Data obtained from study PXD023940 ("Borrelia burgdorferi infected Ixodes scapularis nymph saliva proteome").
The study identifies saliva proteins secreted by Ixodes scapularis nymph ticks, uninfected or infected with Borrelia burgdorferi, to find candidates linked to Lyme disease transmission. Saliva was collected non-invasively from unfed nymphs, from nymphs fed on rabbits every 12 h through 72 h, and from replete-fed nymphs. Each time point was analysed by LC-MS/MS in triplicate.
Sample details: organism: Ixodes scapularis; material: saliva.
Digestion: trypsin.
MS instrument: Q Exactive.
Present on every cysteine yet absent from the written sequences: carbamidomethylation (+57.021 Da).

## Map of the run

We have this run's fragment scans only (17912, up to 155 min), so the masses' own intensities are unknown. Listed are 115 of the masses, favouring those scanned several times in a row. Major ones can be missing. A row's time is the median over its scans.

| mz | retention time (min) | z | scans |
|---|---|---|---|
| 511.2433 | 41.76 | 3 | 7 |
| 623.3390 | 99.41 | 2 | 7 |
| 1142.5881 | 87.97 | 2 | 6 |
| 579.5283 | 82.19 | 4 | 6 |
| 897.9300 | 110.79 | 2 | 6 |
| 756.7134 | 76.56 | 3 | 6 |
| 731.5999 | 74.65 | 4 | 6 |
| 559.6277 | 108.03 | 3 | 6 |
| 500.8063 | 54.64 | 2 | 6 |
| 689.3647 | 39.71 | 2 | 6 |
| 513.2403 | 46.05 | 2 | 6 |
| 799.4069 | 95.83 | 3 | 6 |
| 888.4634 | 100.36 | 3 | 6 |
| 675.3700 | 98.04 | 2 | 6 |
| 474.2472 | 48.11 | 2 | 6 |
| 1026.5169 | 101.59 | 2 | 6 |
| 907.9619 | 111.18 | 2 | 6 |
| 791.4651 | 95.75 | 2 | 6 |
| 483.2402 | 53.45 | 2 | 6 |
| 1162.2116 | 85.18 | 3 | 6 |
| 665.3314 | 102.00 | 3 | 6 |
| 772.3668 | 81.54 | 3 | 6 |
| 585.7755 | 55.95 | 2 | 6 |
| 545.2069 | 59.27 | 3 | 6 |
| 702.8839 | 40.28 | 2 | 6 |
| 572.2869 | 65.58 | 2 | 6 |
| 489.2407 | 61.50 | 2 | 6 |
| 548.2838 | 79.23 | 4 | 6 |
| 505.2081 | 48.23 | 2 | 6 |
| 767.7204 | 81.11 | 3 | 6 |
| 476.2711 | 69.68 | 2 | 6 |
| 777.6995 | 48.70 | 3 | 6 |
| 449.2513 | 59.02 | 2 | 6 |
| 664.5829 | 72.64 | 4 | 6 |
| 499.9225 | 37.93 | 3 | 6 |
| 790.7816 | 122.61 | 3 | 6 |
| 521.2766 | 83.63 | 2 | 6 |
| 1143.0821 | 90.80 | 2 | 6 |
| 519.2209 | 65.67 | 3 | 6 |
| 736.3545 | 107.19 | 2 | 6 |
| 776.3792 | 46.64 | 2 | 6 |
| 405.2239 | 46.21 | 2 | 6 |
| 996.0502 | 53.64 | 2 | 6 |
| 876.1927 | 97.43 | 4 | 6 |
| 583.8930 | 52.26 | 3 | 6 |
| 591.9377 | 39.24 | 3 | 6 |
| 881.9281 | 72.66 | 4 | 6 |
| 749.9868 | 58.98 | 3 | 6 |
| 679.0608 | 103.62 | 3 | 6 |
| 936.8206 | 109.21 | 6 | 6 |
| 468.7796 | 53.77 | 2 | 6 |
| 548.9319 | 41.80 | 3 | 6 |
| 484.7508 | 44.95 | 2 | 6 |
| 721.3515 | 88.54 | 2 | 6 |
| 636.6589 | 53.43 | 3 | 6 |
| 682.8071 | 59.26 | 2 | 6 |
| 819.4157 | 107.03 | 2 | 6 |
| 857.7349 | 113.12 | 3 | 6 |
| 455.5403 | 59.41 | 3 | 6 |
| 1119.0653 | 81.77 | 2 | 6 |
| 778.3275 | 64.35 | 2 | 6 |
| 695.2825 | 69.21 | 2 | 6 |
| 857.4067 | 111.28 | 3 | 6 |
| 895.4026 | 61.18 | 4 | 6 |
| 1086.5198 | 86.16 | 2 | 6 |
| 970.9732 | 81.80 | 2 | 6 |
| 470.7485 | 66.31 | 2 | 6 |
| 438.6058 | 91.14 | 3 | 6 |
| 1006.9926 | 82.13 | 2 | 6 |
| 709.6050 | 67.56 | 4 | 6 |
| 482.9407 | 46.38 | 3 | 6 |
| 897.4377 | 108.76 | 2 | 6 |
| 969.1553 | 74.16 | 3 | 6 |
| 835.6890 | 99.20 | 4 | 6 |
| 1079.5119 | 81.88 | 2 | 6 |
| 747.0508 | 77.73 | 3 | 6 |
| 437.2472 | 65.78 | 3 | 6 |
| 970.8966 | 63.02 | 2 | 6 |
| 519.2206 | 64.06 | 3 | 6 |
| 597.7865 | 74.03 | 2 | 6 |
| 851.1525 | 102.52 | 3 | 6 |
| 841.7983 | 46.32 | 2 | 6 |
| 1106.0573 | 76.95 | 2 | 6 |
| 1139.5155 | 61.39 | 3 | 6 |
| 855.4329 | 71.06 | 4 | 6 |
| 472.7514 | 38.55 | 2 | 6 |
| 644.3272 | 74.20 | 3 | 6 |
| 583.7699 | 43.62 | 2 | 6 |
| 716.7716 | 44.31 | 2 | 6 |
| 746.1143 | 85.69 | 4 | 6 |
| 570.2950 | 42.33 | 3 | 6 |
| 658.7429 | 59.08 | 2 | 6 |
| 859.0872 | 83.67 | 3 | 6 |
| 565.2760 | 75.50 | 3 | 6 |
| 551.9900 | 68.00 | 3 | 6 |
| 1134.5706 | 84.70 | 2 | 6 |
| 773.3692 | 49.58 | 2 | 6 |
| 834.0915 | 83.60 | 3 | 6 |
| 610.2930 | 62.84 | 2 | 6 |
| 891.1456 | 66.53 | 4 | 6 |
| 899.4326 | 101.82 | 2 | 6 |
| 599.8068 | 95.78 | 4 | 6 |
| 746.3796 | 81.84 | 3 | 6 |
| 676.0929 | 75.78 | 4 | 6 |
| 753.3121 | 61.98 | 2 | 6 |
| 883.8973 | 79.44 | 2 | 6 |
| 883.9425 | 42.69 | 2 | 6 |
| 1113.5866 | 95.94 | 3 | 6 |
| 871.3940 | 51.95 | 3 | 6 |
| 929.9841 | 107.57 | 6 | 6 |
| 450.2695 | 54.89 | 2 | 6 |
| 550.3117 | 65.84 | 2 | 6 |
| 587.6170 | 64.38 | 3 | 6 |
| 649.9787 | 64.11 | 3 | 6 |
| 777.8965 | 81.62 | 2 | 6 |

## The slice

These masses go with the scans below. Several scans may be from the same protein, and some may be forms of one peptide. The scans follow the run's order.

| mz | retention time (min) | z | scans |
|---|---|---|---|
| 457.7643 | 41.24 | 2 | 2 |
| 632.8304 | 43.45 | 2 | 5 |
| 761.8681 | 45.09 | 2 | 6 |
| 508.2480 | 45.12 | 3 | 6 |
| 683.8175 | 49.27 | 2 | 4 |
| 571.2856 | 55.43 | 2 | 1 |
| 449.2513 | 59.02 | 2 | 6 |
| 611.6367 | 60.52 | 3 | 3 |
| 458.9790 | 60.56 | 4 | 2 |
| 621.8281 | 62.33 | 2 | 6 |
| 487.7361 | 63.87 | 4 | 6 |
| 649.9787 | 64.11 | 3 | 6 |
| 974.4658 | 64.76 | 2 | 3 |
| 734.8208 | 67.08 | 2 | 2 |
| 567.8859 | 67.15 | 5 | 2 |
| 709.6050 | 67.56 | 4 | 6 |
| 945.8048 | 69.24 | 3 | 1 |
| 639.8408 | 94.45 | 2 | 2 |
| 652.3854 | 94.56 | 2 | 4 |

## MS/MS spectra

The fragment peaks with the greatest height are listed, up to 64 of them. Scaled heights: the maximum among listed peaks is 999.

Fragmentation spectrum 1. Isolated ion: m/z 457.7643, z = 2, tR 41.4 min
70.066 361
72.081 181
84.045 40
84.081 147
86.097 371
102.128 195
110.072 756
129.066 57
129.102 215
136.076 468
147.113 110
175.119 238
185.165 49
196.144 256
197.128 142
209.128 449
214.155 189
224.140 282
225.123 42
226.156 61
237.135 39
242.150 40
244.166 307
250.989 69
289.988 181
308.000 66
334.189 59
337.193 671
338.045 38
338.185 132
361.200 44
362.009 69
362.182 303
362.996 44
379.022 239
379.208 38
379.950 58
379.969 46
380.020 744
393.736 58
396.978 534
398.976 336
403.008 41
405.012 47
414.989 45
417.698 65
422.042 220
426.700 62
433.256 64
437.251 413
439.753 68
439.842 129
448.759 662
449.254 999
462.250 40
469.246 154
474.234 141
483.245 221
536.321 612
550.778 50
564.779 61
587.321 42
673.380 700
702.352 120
Peak assignments:
ion	m/z
parent-NH3++	449.254
imm H	110.072
y5+	673.380
y5++	337.193
parent-H2O++	448.759
y4+	536.321
imm Y	136.076
y3+	437.251
imm L/I	86.097
b3-NH3+	362.182
b2-H2O+	224.140
y1+	175.119
a2+	214.155
imm V	72.081
y2+	338.185
y6++	393.736
b3-H2O+	361.200
b2-NH3+	225.123
imm Q-NH3	84.045
b2+	242.150
HV internal	237.135
b3+	379.208
Suggested sequence: QLHVVYR (prob. 99%)
Protein: Lysosomal acid phosphatase, putative (8028036, B7PCV9)

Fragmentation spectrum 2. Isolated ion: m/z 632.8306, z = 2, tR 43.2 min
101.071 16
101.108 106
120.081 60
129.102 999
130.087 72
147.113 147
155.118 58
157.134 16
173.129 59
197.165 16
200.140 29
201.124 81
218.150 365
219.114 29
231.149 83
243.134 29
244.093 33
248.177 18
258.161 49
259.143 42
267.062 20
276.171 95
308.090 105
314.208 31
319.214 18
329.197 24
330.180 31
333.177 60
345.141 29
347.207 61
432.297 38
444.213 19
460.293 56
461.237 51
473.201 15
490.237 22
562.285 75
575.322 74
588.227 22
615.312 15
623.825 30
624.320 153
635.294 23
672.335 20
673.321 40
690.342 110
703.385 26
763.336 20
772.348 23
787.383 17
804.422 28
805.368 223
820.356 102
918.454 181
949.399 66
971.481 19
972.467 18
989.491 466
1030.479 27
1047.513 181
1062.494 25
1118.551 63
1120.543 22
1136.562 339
Peak assignments:
ion	m/z
y1-H2O+	129.102
y9+	989.491
y2+	218.150
y10+	1136.562
y7+	805.368
b9+	1047.513
y8+	918.454
parent-NH3++	624.320
y1+	147.113
y6+	690.342
a1+	101.108
b2+	276.171
y2-NH3+	201.124
y5+	562.285
b5+	575.322
y1-NH3+	130.087
b10+	1118.551
b3+	347.207
imm F	120.081
y3+	333.177
b4+	460.293
y4+	461.237
b2-H2O+	258.161
b2-NH3+	259.143
y6-NH3+	673.321
a4+	432.297
DQ internal	244.093
b3-NH3+	330.180
parent-H2O++	623.825
y2-H2O+	200.140
FA internal	219.114
DQT internal	345.141
b7+	804.422
b9-NH3+	1030.479
b6+	703.385
b3-H2O+	329.197
y6-H2O+	672.335
y4-NH3+	444.213
y9-H2O+	971.481
y9-NH3+	972.467
a2+	248.177
a3+	319.214
imm Q	101.071
DQTQ internal	473.201
Suggested sequence: KFALDQTQDAK (prob. 75%)

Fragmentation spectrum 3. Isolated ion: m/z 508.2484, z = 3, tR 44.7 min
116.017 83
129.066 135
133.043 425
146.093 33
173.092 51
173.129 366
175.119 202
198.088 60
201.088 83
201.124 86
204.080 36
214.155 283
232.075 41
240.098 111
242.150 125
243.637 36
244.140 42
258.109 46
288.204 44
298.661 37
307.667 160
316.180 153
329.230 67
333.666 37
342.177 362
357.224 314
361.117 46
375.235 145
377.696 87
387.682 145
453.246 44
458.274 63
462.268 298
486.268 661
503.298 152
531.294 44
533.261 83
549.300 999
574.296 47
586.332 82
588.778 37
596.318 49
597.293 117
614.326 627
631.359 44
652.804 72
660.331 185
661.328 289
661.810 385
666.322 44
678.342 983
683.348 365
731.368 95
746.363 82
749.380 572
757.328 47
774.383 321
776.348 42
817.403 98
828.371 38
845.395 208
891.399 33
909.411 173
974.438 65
Peak assignments:
ion	m/z
y5+	549.300
y6+	678.342
b4+	486.268
b5+	614.326
y7+	749.380
imm C(cam)	133.043
SI-CO internal	173.129
b3+	357.224
y4+	462.268
b7+	845.395
y1+	175.119
y6-H2O+	660.331
y8+	909.411
b5++	307.667
y3+	375.235
b6++	387.682
EQ-H2O internal	240.098
a7+	817.403
y7-H2O+	731.368
SI internal	201.124
AE internal	201.088
a5+	586.332
a3+	329.230
b8+	974.438
a4+	458.274
AE-CO internal	173.092
b5-H2O+	596.318
b6-NH3+	757.328
CAE internal	361.117
EQ internal	258.109
y2+	288.204
y5-H2O+	531.294
b2+	244.140
CA internal	232.075
b7-NH3+	828.371
b5-H2O++	298.661
CA-CO internal	204.080
b4++	243.637
y8-H2O+	891.399
Suggested sequence: RSIEQCAESSSLR (prob. 99%)
Protein: Lysosomal acid phosphatase, putative (8028036, B7PCV9)

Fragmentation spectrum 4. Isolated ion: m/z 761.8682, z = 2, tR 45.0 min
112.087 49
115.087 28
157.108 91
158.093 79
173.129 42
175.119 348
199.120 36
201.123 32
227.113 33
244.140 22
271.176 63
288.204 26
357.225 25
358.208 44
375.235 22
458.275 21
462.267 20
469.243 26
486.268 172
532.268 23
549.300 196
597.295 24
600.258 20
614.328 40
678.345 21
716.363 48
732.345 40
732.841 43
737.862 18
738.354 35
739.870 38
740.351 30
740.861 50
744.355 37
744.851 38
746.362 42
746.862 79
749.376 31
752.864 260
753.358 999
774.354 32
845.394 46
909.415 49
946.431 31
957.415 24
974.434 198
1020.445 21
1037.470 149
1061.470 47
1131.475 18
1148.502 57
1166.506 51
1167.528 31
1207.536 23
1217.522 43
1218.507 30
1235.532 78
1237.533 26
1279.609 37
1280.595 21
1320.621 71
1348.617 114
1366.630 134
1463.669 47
The same neutral mass as scan 3, at another charge and at about the same time. Recurring here: scan 3's y1+, y2+, y3+, y4+, y5+, y6+, y7+ and y8+.
Peak assignments:
ion	m/z
parent-NH3++	753.358
y1+	175.119
parent-H2O++	752.864
b8+	974.434
y5+	549.300
b4+	486.268
y9+	1037.470
y12+	1366.630
b12+	1348.617
y1-H2O+	157.108
y1-NH3+	158.093
b11+	1235.532
a12+	1320.621
y2-NH3+	271.176
b10+	1148.502
y10+	1166.506
imm R-NH3	112.087
y8+	909.415
b9+	1061.470
b7+	845.394
y3-NH3+	358.208
b11-H2O+	1217.522
a6+	746.362
SI-CO internal	173.129
y7-NH3+	732.345
b5+	614.328
y11+	1279.609
b2-NH3+	227.113
b6+	774.354
SI internal	201.123
y7+	749.376
b11-NH3+	1218.507
b4-NH3+	469.243
y2+	288.204
b3+	357.225
b8-NH3+	957.415
b5-NH3+	597.295
y5-NH3+	532.268
a11+	1207.536
y3+	375.235
b2+	244.140
y9-NH3+	1020.445
a4+	458.275
y6+	678.345
y4+	462.267
b10-NH3+	1131.475
Suggested sequence: RSIEQCAESSSLR (prob. 99%)
Protein: Lysosomal acid phosphatase, putative (8028036, B7PCV9)

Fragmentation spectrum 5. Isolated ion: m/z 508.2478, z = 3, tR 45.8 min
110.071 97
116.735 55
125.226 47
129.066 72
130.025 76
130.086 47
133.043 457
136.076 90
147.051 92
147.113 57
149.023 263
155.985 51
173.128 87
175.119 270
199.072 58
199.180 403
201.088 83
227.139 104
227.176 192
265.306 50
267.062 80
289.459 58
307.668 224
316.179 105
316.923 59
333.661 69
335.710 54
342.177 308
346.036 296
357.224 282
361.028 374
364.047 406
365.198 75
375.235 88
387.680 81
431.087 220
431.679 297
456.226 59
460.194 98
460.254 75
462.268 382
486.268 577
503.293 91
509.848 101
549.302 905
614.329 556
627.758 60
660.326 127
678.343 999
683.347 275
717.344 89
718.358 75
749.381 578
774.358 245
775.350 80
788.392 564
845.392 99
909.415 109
Same neutral mass as scan 4, at another charge. Recurring here: that scan's b7+, y1+, y3+, y4+, y5+, y6+, y7+ and y8+.
Peak assignments:
ion	m/z
y6+	678.343
y5+	549.302
y7+	749.381
b4+	486.268
b5+	614.329
imm C(cam)	133.043
y4+	462.268
b3+	357.224
y1+	175.119
b6+	774.358
b5++	307.668
y6-H2O+	660.326
y8+	909.415
b7+	845.392
y3+	375.235
AE internal	201.088
b6++	387.680
Suggested sequence: RSIEQCAESSSLR (prob. 99%)
Protein: Lysosomal acid phosphatase, putative (8028036, B7PCV9)

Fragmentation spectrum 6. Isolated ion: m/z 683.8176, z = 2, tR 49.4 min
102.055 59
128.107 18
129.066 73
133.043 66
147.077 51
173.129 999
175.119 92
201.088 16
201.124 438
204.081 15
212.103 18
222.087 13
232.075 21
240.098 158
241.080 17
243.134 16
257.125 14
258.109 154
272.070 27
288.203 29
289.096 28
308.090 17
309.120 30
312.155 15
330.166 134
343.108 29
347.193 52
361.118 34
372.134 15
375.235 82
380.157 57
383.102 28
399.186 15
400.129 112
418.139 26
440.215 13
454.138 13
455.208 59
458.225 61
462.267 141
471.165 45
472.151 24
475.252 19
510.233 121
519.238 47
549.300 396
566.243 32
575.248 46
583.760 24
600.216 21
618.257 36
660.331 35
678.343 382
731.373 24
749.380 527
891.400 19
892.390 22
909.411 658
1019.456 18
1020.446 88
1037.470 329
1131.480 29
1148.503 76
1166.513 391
Compared with scan 5, this peptide measures about 156.10 Da lighter. Recurring here: that scan's y1+, y3+, y4+, y5+, y6+, y7+ and y8+. Moved by the same mass: scan 5's b3+ to 201.124 (b2+ here), b4+ to 330.166 (b3+ here), b5+ to 458.225 (b4+ here), b6+ to 618.257 (b5+ here).
Peak assignments:
ion	m/z
a2+	173.129
y8+	909.411
y7+	749.380
b2+	201.124
y5+	549.300
y10+	1166.513
y6+	678.343
y9+	1037.470
EQ-H2O internal	240.098
EQ internal	258.109
y4+	462.267
b3+	330.166
y9-H2O++	510.233
EQC-H2O internal	400.129
y1+	175.119
y9-NH3+	1020.446
y3+	375.235
y10-H2O+	1148.503
imm C(cam)	133.043
b4+	458.225
y8++	455.208
imm E	102.055
y9++	519.238
y10-NH3++	575.248
b5+	618.257
y6-H2O+	660.331
CAE internal	361.118
CAE-H2O internal	343.108
y2+	288.203
QC internal	289.096
EQC internal	418.139
y10++	583.760
y7-H2O+	731.373
y8-NH3+	892.390
CA internal	232.075
y8-H2O+	891.400
y9-H2O+	1019.456
AE internal	201.088
IE internal	243.134
b3-H2O+	312.155
CA-CO internal	204.081
b4-H2O+	440.215
Suggested sequence: SIEQCAESSSLR (prob. 99%)
Protein: Lysosomal acid phosphatase, putative (8028036, B7PCV9)

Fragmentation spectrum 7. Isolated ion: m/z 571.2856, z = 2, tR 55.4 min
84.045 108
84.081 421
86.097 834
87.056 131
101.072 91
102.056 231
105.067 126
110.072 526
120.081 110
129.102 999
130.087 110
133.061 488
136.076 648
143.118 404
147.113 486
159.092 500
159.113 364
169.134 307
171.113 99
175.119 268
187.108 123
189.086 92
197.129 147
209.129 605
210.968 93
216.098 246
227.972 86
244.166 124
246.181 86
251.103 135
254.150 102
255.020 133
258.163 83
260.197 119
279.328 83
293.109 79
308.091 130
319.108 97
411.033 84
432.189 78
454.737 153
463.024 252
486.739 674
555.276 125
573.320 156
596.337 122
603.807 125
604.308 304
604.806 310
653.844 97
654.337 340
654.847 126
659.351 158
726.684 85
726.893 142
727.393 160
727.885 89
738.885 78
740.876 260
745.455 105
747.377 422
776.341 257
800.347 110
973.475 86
Peak assignments: none made
Suggested sequence: unassigned

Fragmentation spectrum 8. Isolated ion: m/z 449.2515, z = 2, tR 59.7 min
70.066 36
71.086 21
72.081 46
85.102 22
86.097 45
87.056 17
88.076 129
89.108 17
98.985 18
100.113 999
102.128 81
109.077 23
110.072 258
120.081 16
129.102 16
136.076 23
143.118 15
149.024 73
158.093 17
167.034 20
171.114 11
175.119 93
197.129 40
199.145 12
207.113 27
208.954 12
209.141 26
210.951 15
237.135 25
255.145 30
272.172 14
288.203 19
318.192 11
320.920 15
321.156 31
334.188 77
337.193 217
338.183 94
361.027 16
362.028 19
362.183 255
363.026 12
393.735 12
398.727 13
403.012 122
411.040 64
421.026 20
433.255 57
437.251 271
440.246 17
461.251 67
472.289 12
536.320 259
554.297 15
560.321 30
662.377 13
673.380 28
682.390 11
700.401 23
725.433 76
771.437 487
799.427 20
Relative to scan 1, the neutral mass is about 17.03 Da lighter. Recurring here: that scan's y1+, y2+, y3+, y4+, y5+, y5++ and y6++. Shifted by that mass: that scan's b3+ to 362.183.
Peak assignments:
ion	m/z
y3+	437.251
y4+	536.320
imm H	110.072
b3+	362.183
y5++	337.193
y2+	338.183
y1+	175.119
a3+	334.188
b4+	461.251
a4+	433.255
imm V	72.081
imm L/I	86.097
a2+	197.129
y2-NH3+	321.156
b5+	560.321
y5+	673.380
b2-H2O+	207.113
HV-CO internal	209.141
HV internal	237.135
imm Y	136.076
parent-H2O++	440.246
y1-NH3+	158.093
y6++	393.735
VV internal	199.145
Suggested sequence: [Gln->pyro-Glu]-QLHVVYR (prob. 99%)
Protein: Lysosomal acid phosphatase, putative (8028036, B7PCV9)

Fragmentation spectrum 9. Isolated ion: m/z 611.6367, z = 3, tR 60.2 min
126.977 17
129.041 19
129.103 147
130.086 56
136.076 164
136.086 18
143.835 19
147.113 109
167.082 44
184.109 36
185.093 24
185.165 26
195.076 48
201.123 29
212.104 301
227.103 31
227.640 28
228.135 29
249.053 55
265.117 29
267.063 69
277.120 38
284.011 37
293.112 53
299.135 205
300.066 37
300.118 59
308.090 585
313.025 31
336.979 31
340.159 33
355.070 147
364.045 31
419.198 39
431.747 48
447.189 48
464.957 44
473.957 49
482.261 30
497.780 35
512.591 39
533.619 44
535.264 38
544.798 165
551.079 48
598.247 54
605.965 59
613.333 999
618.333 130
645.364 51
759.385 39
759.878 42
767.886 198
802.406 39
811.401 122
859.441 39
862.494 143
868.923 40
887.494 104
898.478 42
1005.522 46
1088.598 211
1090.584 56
Peak assignments:
ion	m/z
b2+	212.104
y10+	1088.598
b3+	299.135
y14++	767.886
y10++	544.798
y1-H2O+	129.103
y8+	862.494
y11++	618.333
y15++	811.401
y1+	147.113
parent-NH3+++	605.965
PSD internal	300.118
y1-NH3+	130.086
b6+	598.247
y8++	431.747
PSDF internal	447.189
b2-NH3+	195.076
y14-NH3++	759.385
y15-H2O++	802.406
a2+	184.109
GLG internal	228.135
Suggested sequence: PNSPSDFPEGLGHITHK (prob. 90%)
Protein: Lysosomal acid phosphatase, putative (8028036, B7PCV9)

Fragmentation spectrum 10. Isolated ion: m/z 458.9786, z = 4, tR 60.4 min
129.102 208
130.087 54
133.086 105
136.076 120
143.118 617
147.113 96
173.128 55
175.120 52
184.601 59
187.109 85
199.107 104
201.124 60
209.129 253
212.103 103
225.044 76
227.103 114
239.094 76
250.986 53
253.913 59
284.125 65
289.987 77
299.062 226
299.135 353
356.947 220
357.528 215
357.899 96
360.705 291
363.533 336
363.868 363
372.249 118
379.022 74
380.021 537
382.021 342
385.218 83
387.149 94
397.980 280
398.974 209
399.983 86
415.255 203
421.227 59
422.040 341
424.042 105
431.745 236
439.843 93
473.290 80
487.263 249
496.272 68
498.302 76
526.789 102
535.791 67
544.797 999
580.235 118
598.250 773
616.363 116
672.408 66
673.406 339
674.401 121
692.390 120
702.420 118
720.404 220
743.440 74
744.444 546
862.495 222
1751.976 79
The same neutral mass as scan 9, at another charge and at about the same time. Shared peaks include scan 9's b2+, b3+, b6+, y1+, y8+, y8++ and y10++.
Peak assignments:
ion	m/z
y10++	544.797
b6+	598.250
y10+++ 13C	363.868
b3+	299.135
y10+++	363.533
y9-H2O++	487.263
y8++	431.745
y8+	862.495
y1-H2O+	129.102
y6+	692.390
b6-H2O+	580.235
b2+	212.103
y1+	147.113
SPSD internal	387.149
y3+	385.218
y4+	498.302
y9++	496.272
y10-H2O++	535.791
PEG internal	284.125
y3-NH3++	184.601
y1-NH3+	130.087
Suggested sequence: PNSPSDFPEGLGHITHK (prob. 99%)
Protein: Lysosomal acid phosphatase, putative (8028036, B7PCV9)

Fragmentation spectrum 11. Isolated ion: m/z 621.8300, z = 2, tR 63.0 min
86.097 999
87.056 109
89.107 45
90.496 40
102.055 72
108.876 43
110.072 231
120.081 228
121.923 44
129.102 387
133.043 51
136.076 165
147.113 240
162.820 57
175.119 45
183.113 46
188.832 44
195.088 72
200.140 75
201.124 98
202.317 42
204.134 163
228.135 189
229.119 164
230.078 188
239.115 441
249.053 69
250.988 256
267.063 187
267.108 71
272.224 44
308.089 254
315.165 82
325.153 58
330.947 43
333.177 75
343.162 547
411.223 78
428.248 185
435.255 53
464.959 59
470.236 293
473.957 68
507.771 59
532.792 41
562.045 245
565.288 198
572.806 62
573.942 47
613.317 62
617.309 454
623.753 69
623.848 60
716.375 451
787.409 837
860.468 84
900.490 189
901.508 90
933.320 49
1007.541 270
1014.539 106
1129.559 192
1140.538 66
Peak assignments: none made
Suggested sequence: none found

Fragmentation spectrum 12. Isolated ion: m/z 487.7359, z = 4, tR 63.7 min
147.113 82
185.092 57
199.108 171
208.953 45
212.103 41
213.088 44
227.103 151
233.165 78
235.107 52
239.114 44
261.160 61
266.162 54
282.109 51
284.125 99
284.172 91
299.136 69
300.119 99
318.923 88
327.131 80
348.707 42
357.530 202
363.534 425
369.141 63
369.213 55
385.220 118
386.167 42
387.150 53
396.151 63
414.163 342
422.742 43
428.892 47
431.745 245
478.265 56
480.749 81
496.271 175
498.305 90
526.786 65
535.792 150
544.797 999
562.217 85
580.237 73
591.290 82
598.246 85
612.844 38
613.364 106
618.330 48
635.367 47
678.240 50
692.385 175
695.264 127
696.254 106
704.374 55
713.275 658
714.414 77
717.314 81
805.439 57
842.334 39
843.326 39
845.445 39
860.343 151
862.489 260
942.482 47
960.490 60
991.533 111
Compared with scan 9, this peptide measures about 115.03 Da heavier. Shared peaks include that scan's y1+, y8+, y8++, y10++ and y11++. Moved by the same mass: that scan's b2+ to 327.131 (b3+ here), b3+ to 414.163 (b4+ here), b6+ to 713.275 (b7+ here).
Peak assignments:
ion	m/z
y10++	544.797
b7+	713.275
y10+++	363.534
b4+	414.163
y8+	862.489
y8++	431.745
y9++	496.271
y6+	692.385
PE-CO internal	199.108
PE internal	227.103
b8+	860.343
y10-H2O++	535.792
b7-H2O+	695.264
y3+	385.220
y9+	991.533
b7-NH3+	696.254
PEG internal	284.125
PSD internal	300.119
y2+	284.172
y4+	498.305
b6+	598.246
y1+	147.113
PEGLGH internal	591.290
b3+	327.131
b6-H2O+	580.237
a3+	299.136
b4-H2O+	396.151
a2+	185.092
y2-H2O+	266.162
SPSD internal	387.150
PSD-H2O internal	282.109
y11++	618.330
y5+	635.367
b2+	213.088
TH internal	239.114
y8-H2O++	422.742
a4+	386.167
PN internal	212.103
b8-H2O+	842.334
Suggested sequence: DPNSPSDFPEGLGHITHK (prob. 95%)
Protein: Lysosomal acid phosphatase, putative (8028036, B7PCV9)

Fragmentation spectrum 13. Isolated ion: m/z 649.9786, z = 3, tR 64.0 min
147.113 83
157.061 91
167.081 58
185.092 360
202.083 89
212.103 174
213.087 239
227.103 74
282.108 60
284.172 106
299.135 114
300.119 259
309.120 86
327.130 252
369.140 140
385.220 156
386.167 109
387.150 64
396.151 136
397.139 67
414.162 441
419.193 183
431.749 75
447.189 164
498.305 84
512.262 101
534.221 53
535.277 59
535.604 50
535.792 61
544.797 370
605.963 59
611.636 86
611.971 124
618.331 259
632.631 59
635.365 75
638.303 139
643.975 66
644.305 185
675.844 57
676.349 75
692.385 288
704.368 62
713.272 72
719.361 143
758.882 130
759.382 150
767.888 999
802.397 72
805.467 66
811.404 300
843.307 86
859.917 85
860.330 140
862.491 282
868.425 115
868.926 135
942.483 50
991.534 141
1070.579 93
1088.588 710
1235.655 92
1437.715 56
Same neutral mass as scan 12, in a different charge state and at about the same time. Shared peaks include scan 12's y4+, y5+, y6+, y8+, y8++, y9+, y10++ and y11++.
Peak assignments:
ion	m/z
y14++	767.888
y10+	1088.588
b4+	414.162
y10++	544.797
a2+	185.092
y15++	811.404
y6+	692.385
y8+	862.491
PSD internal	300.119
y11++	618.331
b3+	327.130
b2+	213.087
parent-NH3+++	644.305
PN internal	212.103
PSDF internal	447.189
y3+	385.220
y14-H2O++ 13C	759.382
y13++	719.361
y9+	991.534
b4-H2O+	396.151
y16++ 13C	868.926
y14-H2O++	758.882
y17+++ 13C	611.971
y16++	868.425
a3+	299.135
a4+	386.167
y2+	284.172
y10-H2O+	1070.579
y11+	1235.655
NS internal	202.083
b3-H2O+	309.120
y17+++	611.636
y16-NH3++	859.917
y4+	498.305
y1+	147.113
y5+	635.365
y8++	431.749
y12++ 13C	676.349
PE internal	227.103
y15-H2O++	802.397
b7+	713.272
b4-NH3+	397.139
parent-H2O+++	643.975
y7+	805.467
SPSD internal	387.150
y10-H2O++	535.792
PSD-H2O internal	282.108
y12++	675.844
y13+	1437.715
Suggested sequence: DPNSPSDFPEGLGHITHK (prob. 99%)
Protein: Lysosomal acid phosphatase, putative (8028036, B7PCV9)

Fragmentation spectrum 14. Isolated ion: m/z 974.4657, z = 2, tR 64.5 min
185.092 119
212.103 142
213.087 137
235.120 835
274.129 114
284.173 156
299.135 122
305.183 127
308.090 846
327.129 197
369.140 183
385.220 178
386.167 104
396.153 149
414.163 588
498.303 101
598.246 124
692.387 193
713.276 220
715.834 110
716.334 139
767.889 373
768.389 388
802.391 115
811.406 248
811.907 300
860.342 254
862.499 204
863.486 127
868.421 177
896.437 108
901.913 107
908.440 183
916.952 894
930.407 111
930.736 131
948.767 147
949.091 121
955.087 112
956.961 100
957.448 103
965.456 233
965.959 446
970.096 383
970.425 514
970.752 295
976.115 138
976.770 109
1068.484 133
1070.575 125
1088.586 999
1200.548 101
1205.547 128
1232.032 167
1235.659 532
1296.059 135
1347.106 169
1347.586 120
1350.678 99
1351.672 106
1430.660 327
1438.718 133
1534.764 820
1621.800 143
Same neutral mass as scan 12, in a different charge state. Shared peaks include that scan's b6+, b7+, b8+, y2+, y3+, y4+, y6+ and y8+.
Peak assignments:
ion	m/z
y10+	1088.586
y17++	916.952
y14+	1534.764
b4+	414.163
y11+	1235.659
parent-NH3++	965.959
y14++ 13C	768.389
y14++	767.889
y15++ 13C	811.907
b8+	860.342
y15++	811.406
parent-H2O++	965.456
b7+	713.276
y8+	862.499
b3+	327.129
y6+	692.387
y17-NH3++	908.440
y3+	385.220
y16++	868.421
y2+	284.173
b4-H2O+	396.153
y15+	1621.800
PN internal	212.103
b2+	213.087
y10-H2O+	1070.575
b6+	598.246
a3+	299.135
a2+	185.092
y15-H2O++	802.391
y12+ 13C	1351.672
a4+	386.167
y4+	498.303
y12+	1350.678
Suggested sequence: DPNSPSDFPEGLGHITHK (prob. 99%)
Protein: Lysosomal acid phosphatase, putative (8028036, B7PCV9)

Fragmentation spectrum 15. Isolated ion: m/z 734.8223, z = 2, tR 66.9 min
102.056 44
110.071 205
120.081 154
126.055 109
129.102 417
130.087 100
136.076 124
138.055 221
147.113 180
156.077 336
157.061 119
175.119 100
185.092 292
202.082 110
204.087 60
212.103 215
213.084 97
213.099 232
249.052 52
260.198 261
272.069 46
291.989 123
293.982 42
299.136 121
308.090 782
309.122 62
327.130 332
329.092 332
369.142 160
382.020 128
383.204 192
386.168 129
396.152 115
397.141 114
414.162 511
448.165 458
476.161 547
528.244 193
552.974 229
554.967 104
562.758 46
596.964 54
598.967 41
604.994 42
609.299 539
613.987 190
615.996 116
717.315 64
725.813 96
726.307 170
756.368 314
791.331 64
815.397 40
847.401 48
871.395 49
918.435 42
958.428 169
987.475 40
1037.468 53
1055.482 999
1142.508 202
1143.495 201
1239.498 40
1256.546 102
Relative to scan 13, the neutral mass is about 479.28 Da lighter. The peaks in common include that scan's b2+, b3+ and b4+. Moved by the same mass: scan 13's y5+ to 156.077 (y1+ here), y6+ to 213.099 (y2+ here), y8+ to 383.204 (y4+ here), y10+ to 609.299 (y6+ here), y11+ to 756.368 (y7+ here).
Peak assignments:
ion	m/z
y10+	1055.482
y6+	609.299
b4+	414.162
y1+	156.077
b3+	327.130
y7+	756.368
a2+	185.092
y2+	213.099
PN internal	212.103
imm H	110.071
y11+	1142.508
y10++	528.244
y4+	383.204
parent-NH3++	726.307
y9+	958.428
imm F	120.081
a4+	386.168
a3+	299.136
b4-H2O+	396.152
NS internal	202.082
b12+	1256.546
b2+	213.084
parent-H2O++	725.813
b3-H2O+	309.122
y10-H2O+	1037.468
y8+	871.395
y11-H2O++	562.758
imm E	102.056
Suggested sequence: DPNSPSDFPEGLGH (prob. 99%)
Protein: Lysosomal acid phosphatase, putative (8028036, B7PCV9)

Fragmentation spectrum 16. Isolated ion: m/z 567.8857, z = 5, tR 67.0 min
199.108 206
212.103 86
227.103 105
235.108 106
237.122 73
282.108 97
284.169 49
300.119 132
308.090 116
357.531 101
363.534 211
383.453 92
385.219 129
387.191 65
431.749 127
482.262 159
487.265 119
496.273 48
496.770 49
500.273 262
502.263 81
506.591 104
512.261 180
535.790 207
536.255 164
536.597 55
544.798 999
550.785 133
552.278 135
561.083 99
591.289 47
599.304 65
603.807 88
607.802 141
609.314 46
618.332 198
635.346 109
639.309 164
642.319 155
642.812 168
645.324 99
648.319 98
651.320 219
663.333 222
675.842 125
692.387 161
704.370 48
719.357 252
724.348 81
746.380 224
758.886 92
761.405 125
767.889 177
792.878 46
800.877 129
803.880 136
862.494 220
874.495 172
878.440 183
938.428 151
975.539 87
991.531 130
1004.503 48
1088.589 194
Compared with scan 14, the neutral mass is about 887.48 Da heavier. The peaks in common include scan 14's y2+, y3+, y6+, y8+, y10+ and y14++.
Peak assignments:
ion	m/z
y10++	544.798
b5+	500.273
y13++	719.357
b6+	663.333
y8+	862.494
b12++	651.320
y10+++	363.534
y10-H2O++	535.790
b2+	199.108
y11++	618.332
y10+	1088.589
y14+++	512.261
y14++	767.889
b12-NH3++	642.812
PKDPNS internal	639.309
y6+	692.387
b5-H2O+	482.262
b12-H2O++	642.319
b11++	607.802
PKDPN internal	552.278
b10++	550.785
PSD internal	300.119
y9+	991.531
y3+	385.219
b15++	800.877
y8++	431.749
y12++	675.842
y9-H2O++	487.265
a6+	635.346
PE internal	227.103
b6-H2O+	645.324
PSD-H2O internal	282.108
y14-H2O++	758.886
PN internal	212.103
b9++	502.263
b4+	387.191
b11-NH3++	599.304
y2+	284.169
y9++	496.273
PEGLGH internal	591.289
y11-H2O++	609.314
Suggested sequence: TPTSLYPKDPNSPSDFPEGLGHITHK (prob. 99%)
Protein: Lysosomal acid phosphatase, putative (8028036, B7PCV9)

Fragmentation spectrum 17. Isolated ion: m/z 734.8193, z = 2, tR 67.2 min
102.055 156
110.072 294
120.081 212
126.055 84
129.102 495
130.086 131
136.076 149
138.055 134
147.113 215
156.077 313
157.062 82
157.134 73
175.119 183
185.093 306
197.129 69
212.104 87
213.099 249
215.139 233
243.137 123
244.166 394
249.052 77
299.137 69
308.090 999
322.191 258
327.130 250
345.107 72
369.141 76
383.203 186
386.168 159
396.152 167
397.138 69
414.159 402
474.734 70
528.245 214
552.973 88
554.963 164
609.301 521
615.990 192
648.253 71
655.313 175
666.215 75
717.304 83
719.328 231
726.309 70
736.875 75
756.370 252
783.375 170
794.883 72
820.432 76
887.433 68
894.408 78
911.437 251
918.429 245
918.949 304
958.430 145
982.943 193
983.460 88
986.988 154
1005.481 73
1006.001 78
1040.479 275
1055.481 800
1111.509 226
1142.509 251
Same precursor as scan 15 and at about the same time. The peaks in common include that scan's y2+, y4+, y6+, y7+, y9+, y10+, y10++ and y11+.
Peak assignments:
ion	m/z
y10+	1055.481
y6+	609.301
b4+	414.159
y1+	156.077
a2+	185.093
imm H	110.072
y7+	756.370
y11+	1142.509
b3+	327.130
y2+	213.099
y10++	528.245
imm F	120.081
y4+	383.203
b4-H2O+	396.152
a4+	386.168
imm E	102.055
y9+	958.430
parent-NH3++	726.309
b4-NH3+	397.138
a3+	299.137
Suggested sequence: DPNSPSDFPEGLGH (prob. 99%)
Protein: Lysosomal acid phosphatase, putative (8028036, B7PCV9)

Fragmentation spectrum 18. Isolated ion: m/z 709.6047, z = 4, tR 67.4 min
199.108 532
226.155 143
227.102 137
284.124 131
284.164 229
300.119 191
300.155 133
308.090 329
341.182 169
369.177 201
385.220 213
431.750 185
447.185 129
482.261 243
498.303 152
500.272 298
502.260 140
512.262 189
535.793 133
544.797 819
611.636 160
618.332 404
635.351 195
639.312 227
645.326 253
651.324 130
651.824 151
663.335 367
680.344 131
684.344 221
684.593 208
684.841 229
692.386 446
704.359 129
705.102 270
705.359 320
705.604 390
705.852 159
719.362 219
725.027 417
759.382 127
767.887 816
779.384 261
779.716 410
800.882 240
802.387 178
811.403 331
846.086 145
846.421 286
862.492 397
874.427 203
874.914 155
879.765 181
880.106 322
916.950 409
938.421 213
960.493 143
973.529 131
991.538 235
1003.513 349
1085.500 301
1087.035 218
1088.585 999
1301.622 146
Same neutral mass as scan 16, in a different charge state and at about the same time. The peaks in common include that scan's y8++, y9+, y10+, y10++, y11++, y13++, y14++ and y14+++.
Peak assignments:
ion	m/z
y10+	1088.585
y10++	544.797
y14++	767.887
b2+	199.108
y6+	692.386
y20+++	725.027
y21+++ 13C	779.716
y17++	916.950
y11++	618.332
y8+	862.492
b6+	663.335
b9+	1003.513
y15++	811.403
y24+++ 13C	880.106
b5+	500.272
y23+++ 13C	846.421
parent-H2O++++	705.102
y21+++	779.384
b6-H2O+	645.326
b5-H2O+	482.261
b15++	800.882
y9+	991.538
y25++++ 13C2	684.841
PKDPNS internal	639.312
y25++++	684.344
y13++	719.362
y20++	1087.035
y3+	385.220
y25++++ 13C	684.593
b4-H2O+	369.177
PSD internal	300.119
y14+++	512.262
y8++	431.750
y24+++	879.765
PKD internal	341.182
y17+++	611.636
y4+	498.303
b12++ 13C	651.824
y23+++	846.086
PK internal	226.155
b9++	502.260
PE internal	227.102
b3+	300.155
y10-H2O++	535.793
PEG internal	284.124
y9-H2O+	973.529
b12++	651.324
PSDF internal	447.185
y14-NH3++	759.382
Suggested sequence: TPTSLYPKDPNSPSDFPEGLGHITHK (prob. 99%)
Protein: Lysosomal acid phosphatase, putative (8028036, B7PCV9)

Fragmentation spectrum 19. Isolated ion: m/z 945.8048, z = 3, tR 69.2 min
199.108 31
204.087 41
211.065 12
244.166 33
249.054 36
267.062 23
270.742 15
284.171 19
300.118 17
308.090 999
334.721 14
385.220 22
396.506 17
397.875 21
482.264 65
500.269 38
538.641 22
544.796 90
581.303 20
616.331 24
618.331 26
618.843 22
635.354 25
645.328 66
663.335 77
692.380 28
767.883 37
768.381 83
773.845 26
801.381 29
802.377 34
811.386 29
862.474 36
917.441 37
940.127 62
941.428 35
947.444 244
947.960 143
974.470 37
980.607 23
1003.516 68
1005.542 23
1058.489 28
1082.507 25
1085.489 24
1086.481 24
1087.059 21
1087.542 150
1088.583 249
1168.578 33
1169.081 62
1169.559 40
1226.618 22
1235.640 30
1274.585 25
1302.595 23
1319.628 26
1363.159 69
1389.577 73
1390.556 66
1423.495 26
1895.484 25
Same neutral mass as scan 16, at another charge, but 2 min later. Shared peaks include that scan's b6+, y2+, y3+, y6+, y10+, y10++, y11++ and y14++.
Peak assignments:
ion	m/z
y10+	1088.583
y10++	544.796
b6+	663.335
b9+	1003.516
b6-H2O+	645.328
b5-H2O+	482.264
y21++ 13C	1169.081
parent-NH3+++	940.127
b22++	1169.559
b5+	500.269
y14++	767.883
y18++	974.470
y8+	862.474
y21++	1168.578
b2+	199.108
y11+	1235.640
y6+	692.380
y11++	618.331
y5+	635.354
y3+	385.220
y2+	284.171
PSD internal	300.118
Suggested sequence: TPTSLYPKDPNSPSDFPEGLGHITHK (prob. 99%)
Protein: Lysosomal acid phosphatase, putative (8028036, B7PCV9)

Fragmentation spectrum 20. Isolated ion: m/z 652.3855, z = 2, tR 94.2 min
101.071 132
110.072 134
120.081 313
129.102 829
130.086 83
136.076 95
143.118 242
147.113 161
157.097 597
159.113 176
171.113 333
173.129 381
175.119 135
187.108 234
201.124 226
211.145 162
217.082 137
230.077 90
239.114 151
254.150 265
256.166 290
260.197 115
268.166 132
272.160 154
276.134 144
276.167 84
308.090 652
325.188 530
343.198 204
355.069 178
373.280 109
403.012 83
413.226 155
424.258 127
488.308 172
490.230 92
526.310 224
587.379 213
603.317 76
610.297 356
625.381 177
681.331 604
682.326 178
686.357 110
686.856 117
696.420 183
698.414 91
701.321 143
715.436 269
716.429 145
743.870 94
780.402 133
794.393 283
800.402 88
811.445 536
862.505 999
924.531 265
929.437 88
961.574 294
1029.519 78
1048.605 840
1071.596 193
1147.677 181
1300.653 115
Peak assignments:
ion	m/z
y7+	862.505
y9+	1048.605
a2+	129.102
b2+	157.097
b4-H2O+	325.188
imm F	120.081
y8+	961.574
b3+	256.166
y6+	715.436
y5+	587.379
b4+	343.198
y10+	1147.677
y1+	147.113
imm Q	101.071
b5-H2O+	424.258
y6-NH3+	698.414
y1-NH3+	130.086
Suggested sequence: GVVSVFQLDLVK (prob. 75%)

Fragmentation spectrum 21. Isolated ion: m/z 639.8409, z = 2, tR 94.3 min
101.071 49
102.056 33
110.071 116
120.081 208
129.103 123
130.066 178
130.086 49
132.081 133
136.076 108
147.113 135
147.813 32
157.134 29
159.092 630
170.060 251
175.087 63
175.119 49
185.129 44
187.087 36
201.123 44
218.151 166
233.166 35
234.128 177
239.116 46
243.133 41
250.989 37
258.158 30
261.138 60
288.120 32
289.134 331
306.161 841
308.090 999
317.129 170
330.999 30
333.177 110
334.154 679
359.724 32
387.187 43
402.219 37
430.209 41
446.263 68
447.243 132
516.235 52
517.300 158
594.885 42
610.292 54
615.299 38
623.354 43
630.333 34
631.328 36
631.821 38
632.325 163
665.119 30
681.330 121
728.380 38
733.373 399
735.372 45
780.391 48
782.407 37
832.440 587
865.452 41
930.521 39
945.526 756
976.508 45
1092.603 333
Peak assignments:
ion	m/z
a2+	306.161
y9+	945.526
b2+	334.154
imm W	159.092
y8+	832.440
y7+	733.373
y10+	1092.603
imm F	120.081
y2+	218.151
y6+	632.325
y5+	517.300
y1+	147.113
b3+	447.243
y1-H2O+	129.103
y3+	333.177
y4+	446.263
y1-NH3+	130.086
y2-NH3+	201.123
AL internal	185.129
VTDA internal	387.187
y6-NH3+	615.299
parent-NH3++	631.328
TDA internal	288.120
AL-CO internal	157.134
Suggested sequence: WFIVTDALDAK (prob. 99%)
Protein: Putative secreted protein (Q4PMG2)

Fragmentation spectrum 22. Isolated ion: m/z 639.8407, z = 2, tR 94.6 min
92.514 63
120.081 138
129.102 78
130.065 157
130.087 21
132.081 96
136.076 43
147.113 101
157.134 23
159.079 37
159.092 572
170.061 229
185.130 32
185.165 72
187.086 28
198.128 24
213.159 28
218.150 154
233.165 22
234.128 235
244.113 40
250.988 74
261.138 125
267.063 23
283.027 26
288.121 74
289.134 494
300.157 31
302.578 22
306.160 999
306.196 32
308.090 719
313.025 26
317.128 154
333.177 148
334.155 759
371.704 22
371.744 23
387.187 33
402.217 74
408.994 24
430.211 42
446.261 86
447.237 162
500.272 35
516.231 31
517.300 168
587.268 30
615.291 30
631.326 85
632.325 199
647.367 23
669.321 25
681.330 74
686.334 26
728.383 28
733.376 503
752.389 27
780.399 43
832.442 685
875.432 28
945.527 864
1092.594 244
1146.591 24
Same precursor as scan 21 and at about the same time. Shared peaks include scan 21's y3+, y4+, y5+, y6+, y7+, y8+, y9+ and y10+.
Peak assignments:
ion	m/z
a2+	306.160
y9+	945.527
b2+	334.155
y8+	832.442
imm W	159.092
y7+	733.376
y10+	1092.594
y6+	632.325
y5+	517.300
b3+	447.237
y2+	218.150
y3+	333.177
imm F	120.081
y1+	147.113
y4+	446.261
parent-NH3++	631.326
y1-H2O+	129.102
TDA internal	288.121
IV-CO internal	185.165
y5-NH3+	500.272
VTDA internal	387.187
AL internal	185.130
DAL internal	300.157
IV internal	213.159
AL-CO internal	157.134
y1-NH3+	130.087
Suggested sequence: WFIVTDALDAK (prob. 99%)
Protein: Putative secreted protein (Q4PMG2)

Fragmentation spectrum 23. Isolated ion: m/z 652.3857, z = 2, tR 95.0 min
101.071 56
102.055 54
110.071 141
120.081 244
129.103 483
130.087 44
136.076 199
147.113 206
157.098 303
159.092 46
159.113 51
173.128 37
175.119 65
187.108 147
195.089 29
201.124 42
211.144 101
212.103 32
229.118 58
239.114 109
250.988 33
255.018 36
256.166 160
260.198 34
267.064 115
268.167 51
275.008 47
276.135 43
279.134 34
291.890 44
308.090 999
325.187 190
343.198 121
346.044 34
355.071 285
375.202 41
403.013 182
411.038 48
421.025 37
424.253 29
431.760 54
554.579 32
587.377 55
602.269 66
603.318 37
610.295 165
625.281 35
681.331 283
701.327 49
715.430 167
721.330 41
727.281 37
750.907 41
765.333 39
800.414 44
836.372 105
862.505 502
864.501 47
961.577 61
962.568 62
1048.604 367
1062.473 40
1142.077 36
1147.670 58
Peak assignments:
ion	m/z
y7+	862.505
a2+	129.103
y9+	1048.604
b2+	157.098
imm F	120.081
y1+	147.113
b4-H2O+	325.187
y6+	715.430
b3+	256.166
VS internal	187.108
b4+	343.198
y8+	961.577
y10+	1147.670
LD internal	229.118
imm Q	101.071
y5+	587.377
y7++	431.760
VS-CO internal	159.113
y1-NH3+	130.087
FQ internal	276.135
LD-CO internal	201.124
VFQ internal	375.202
b5-H2O+	424.253
Suggested sequence: GVVSVFQLDLVK (prob. 75%)

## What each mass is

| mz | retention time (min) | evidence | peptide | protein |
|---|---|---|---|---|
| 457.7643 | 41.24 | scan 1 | QLHVVYR | Lysosomal acid phosphatase, putative (B7PCV9) |
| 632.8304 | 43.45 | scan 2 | KFALDQTQDAK (uncertain) | - |
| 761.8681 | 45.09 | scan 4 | RSIEQCAESSSLR | Lysosomal acid phosphatase, putative (B7PCV9) |
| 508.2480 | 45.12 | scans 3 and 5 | RSIEQCAESSSLR | Lysosomal acid phosphatase, putative (B7PCV9) |
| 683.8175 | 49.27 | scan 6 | SIEQCAESSSLR | Lysosomal acid phosphatase, putative (B7PCV9) |
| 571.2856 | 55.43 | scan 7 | unknown | - |
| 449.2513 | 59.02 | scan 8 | [Gln->pyro-Glu]-QLHVVYR | Lysosomal acid phosphatase, putative (B7PCV9) |
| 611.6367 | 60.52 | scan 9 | PNSPSDFPEGLGHITHK | Lysosomal acid phosphatase, putative (B7PCV9) |
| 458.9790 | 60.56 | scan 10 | PNSPSDFPEGLGHITHK | Lysosomal acid phosphatase, putative (B7PCV9) |
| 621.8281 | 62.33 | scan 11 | unknown | - |
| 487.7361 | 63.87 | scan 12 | DPNSPSDFPEGLGHITHK | Lysosomal acid phosphatase, putative (B7PCV9) |
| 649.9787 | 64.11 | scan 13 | DPNSPSDFPEGLGHITHK | Lysosomal acid phosphatase, putative (B7PCV9) |
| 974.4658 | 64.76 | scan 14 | DPNSPSDFPEGLGHITHK | Lysosomal acid phosphatase, putative (B7PCV9) |
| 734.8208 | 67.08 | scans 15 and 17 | DPNSPSDFPEGLGH | Lysosomal acid phosphatase, putative (B7PCV9) |
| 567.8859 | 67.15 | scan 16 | TPTSLYPKDPNSPSDFPEGLGHITHK | Lysosomal acid phosphatase, putative (B7PCV9) |
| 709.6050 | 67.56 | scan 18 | TPTSLYPKDPNSPSDFPEGLGHITHK | Lysosomal acid phosphatase, putative (B7PCV9) |
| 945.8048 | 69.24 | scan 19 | TPTSLYPKDPNSPSDFPEGLGHITHK | Lysosomal acid phosphatase, putative (B7PCV9) |
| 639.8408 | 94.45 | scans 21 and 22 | WFIVTDALDAK | Putative secreted protein (Q4PMG2) |
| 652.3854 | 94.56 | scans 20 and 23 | GVVSVFQLDLVK (uncertain) | - |

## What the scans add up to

- Scans 1, 3, 4, 5, 6, 8, 9, 10, 12, 13, 14, 15, 16, 17, 18 and 19: 7 peptides of Lysosomal acid phosphatase, putative (8028036, B7PCV9). These scans cover residues 18-37 and 42-67 of its 373 residues.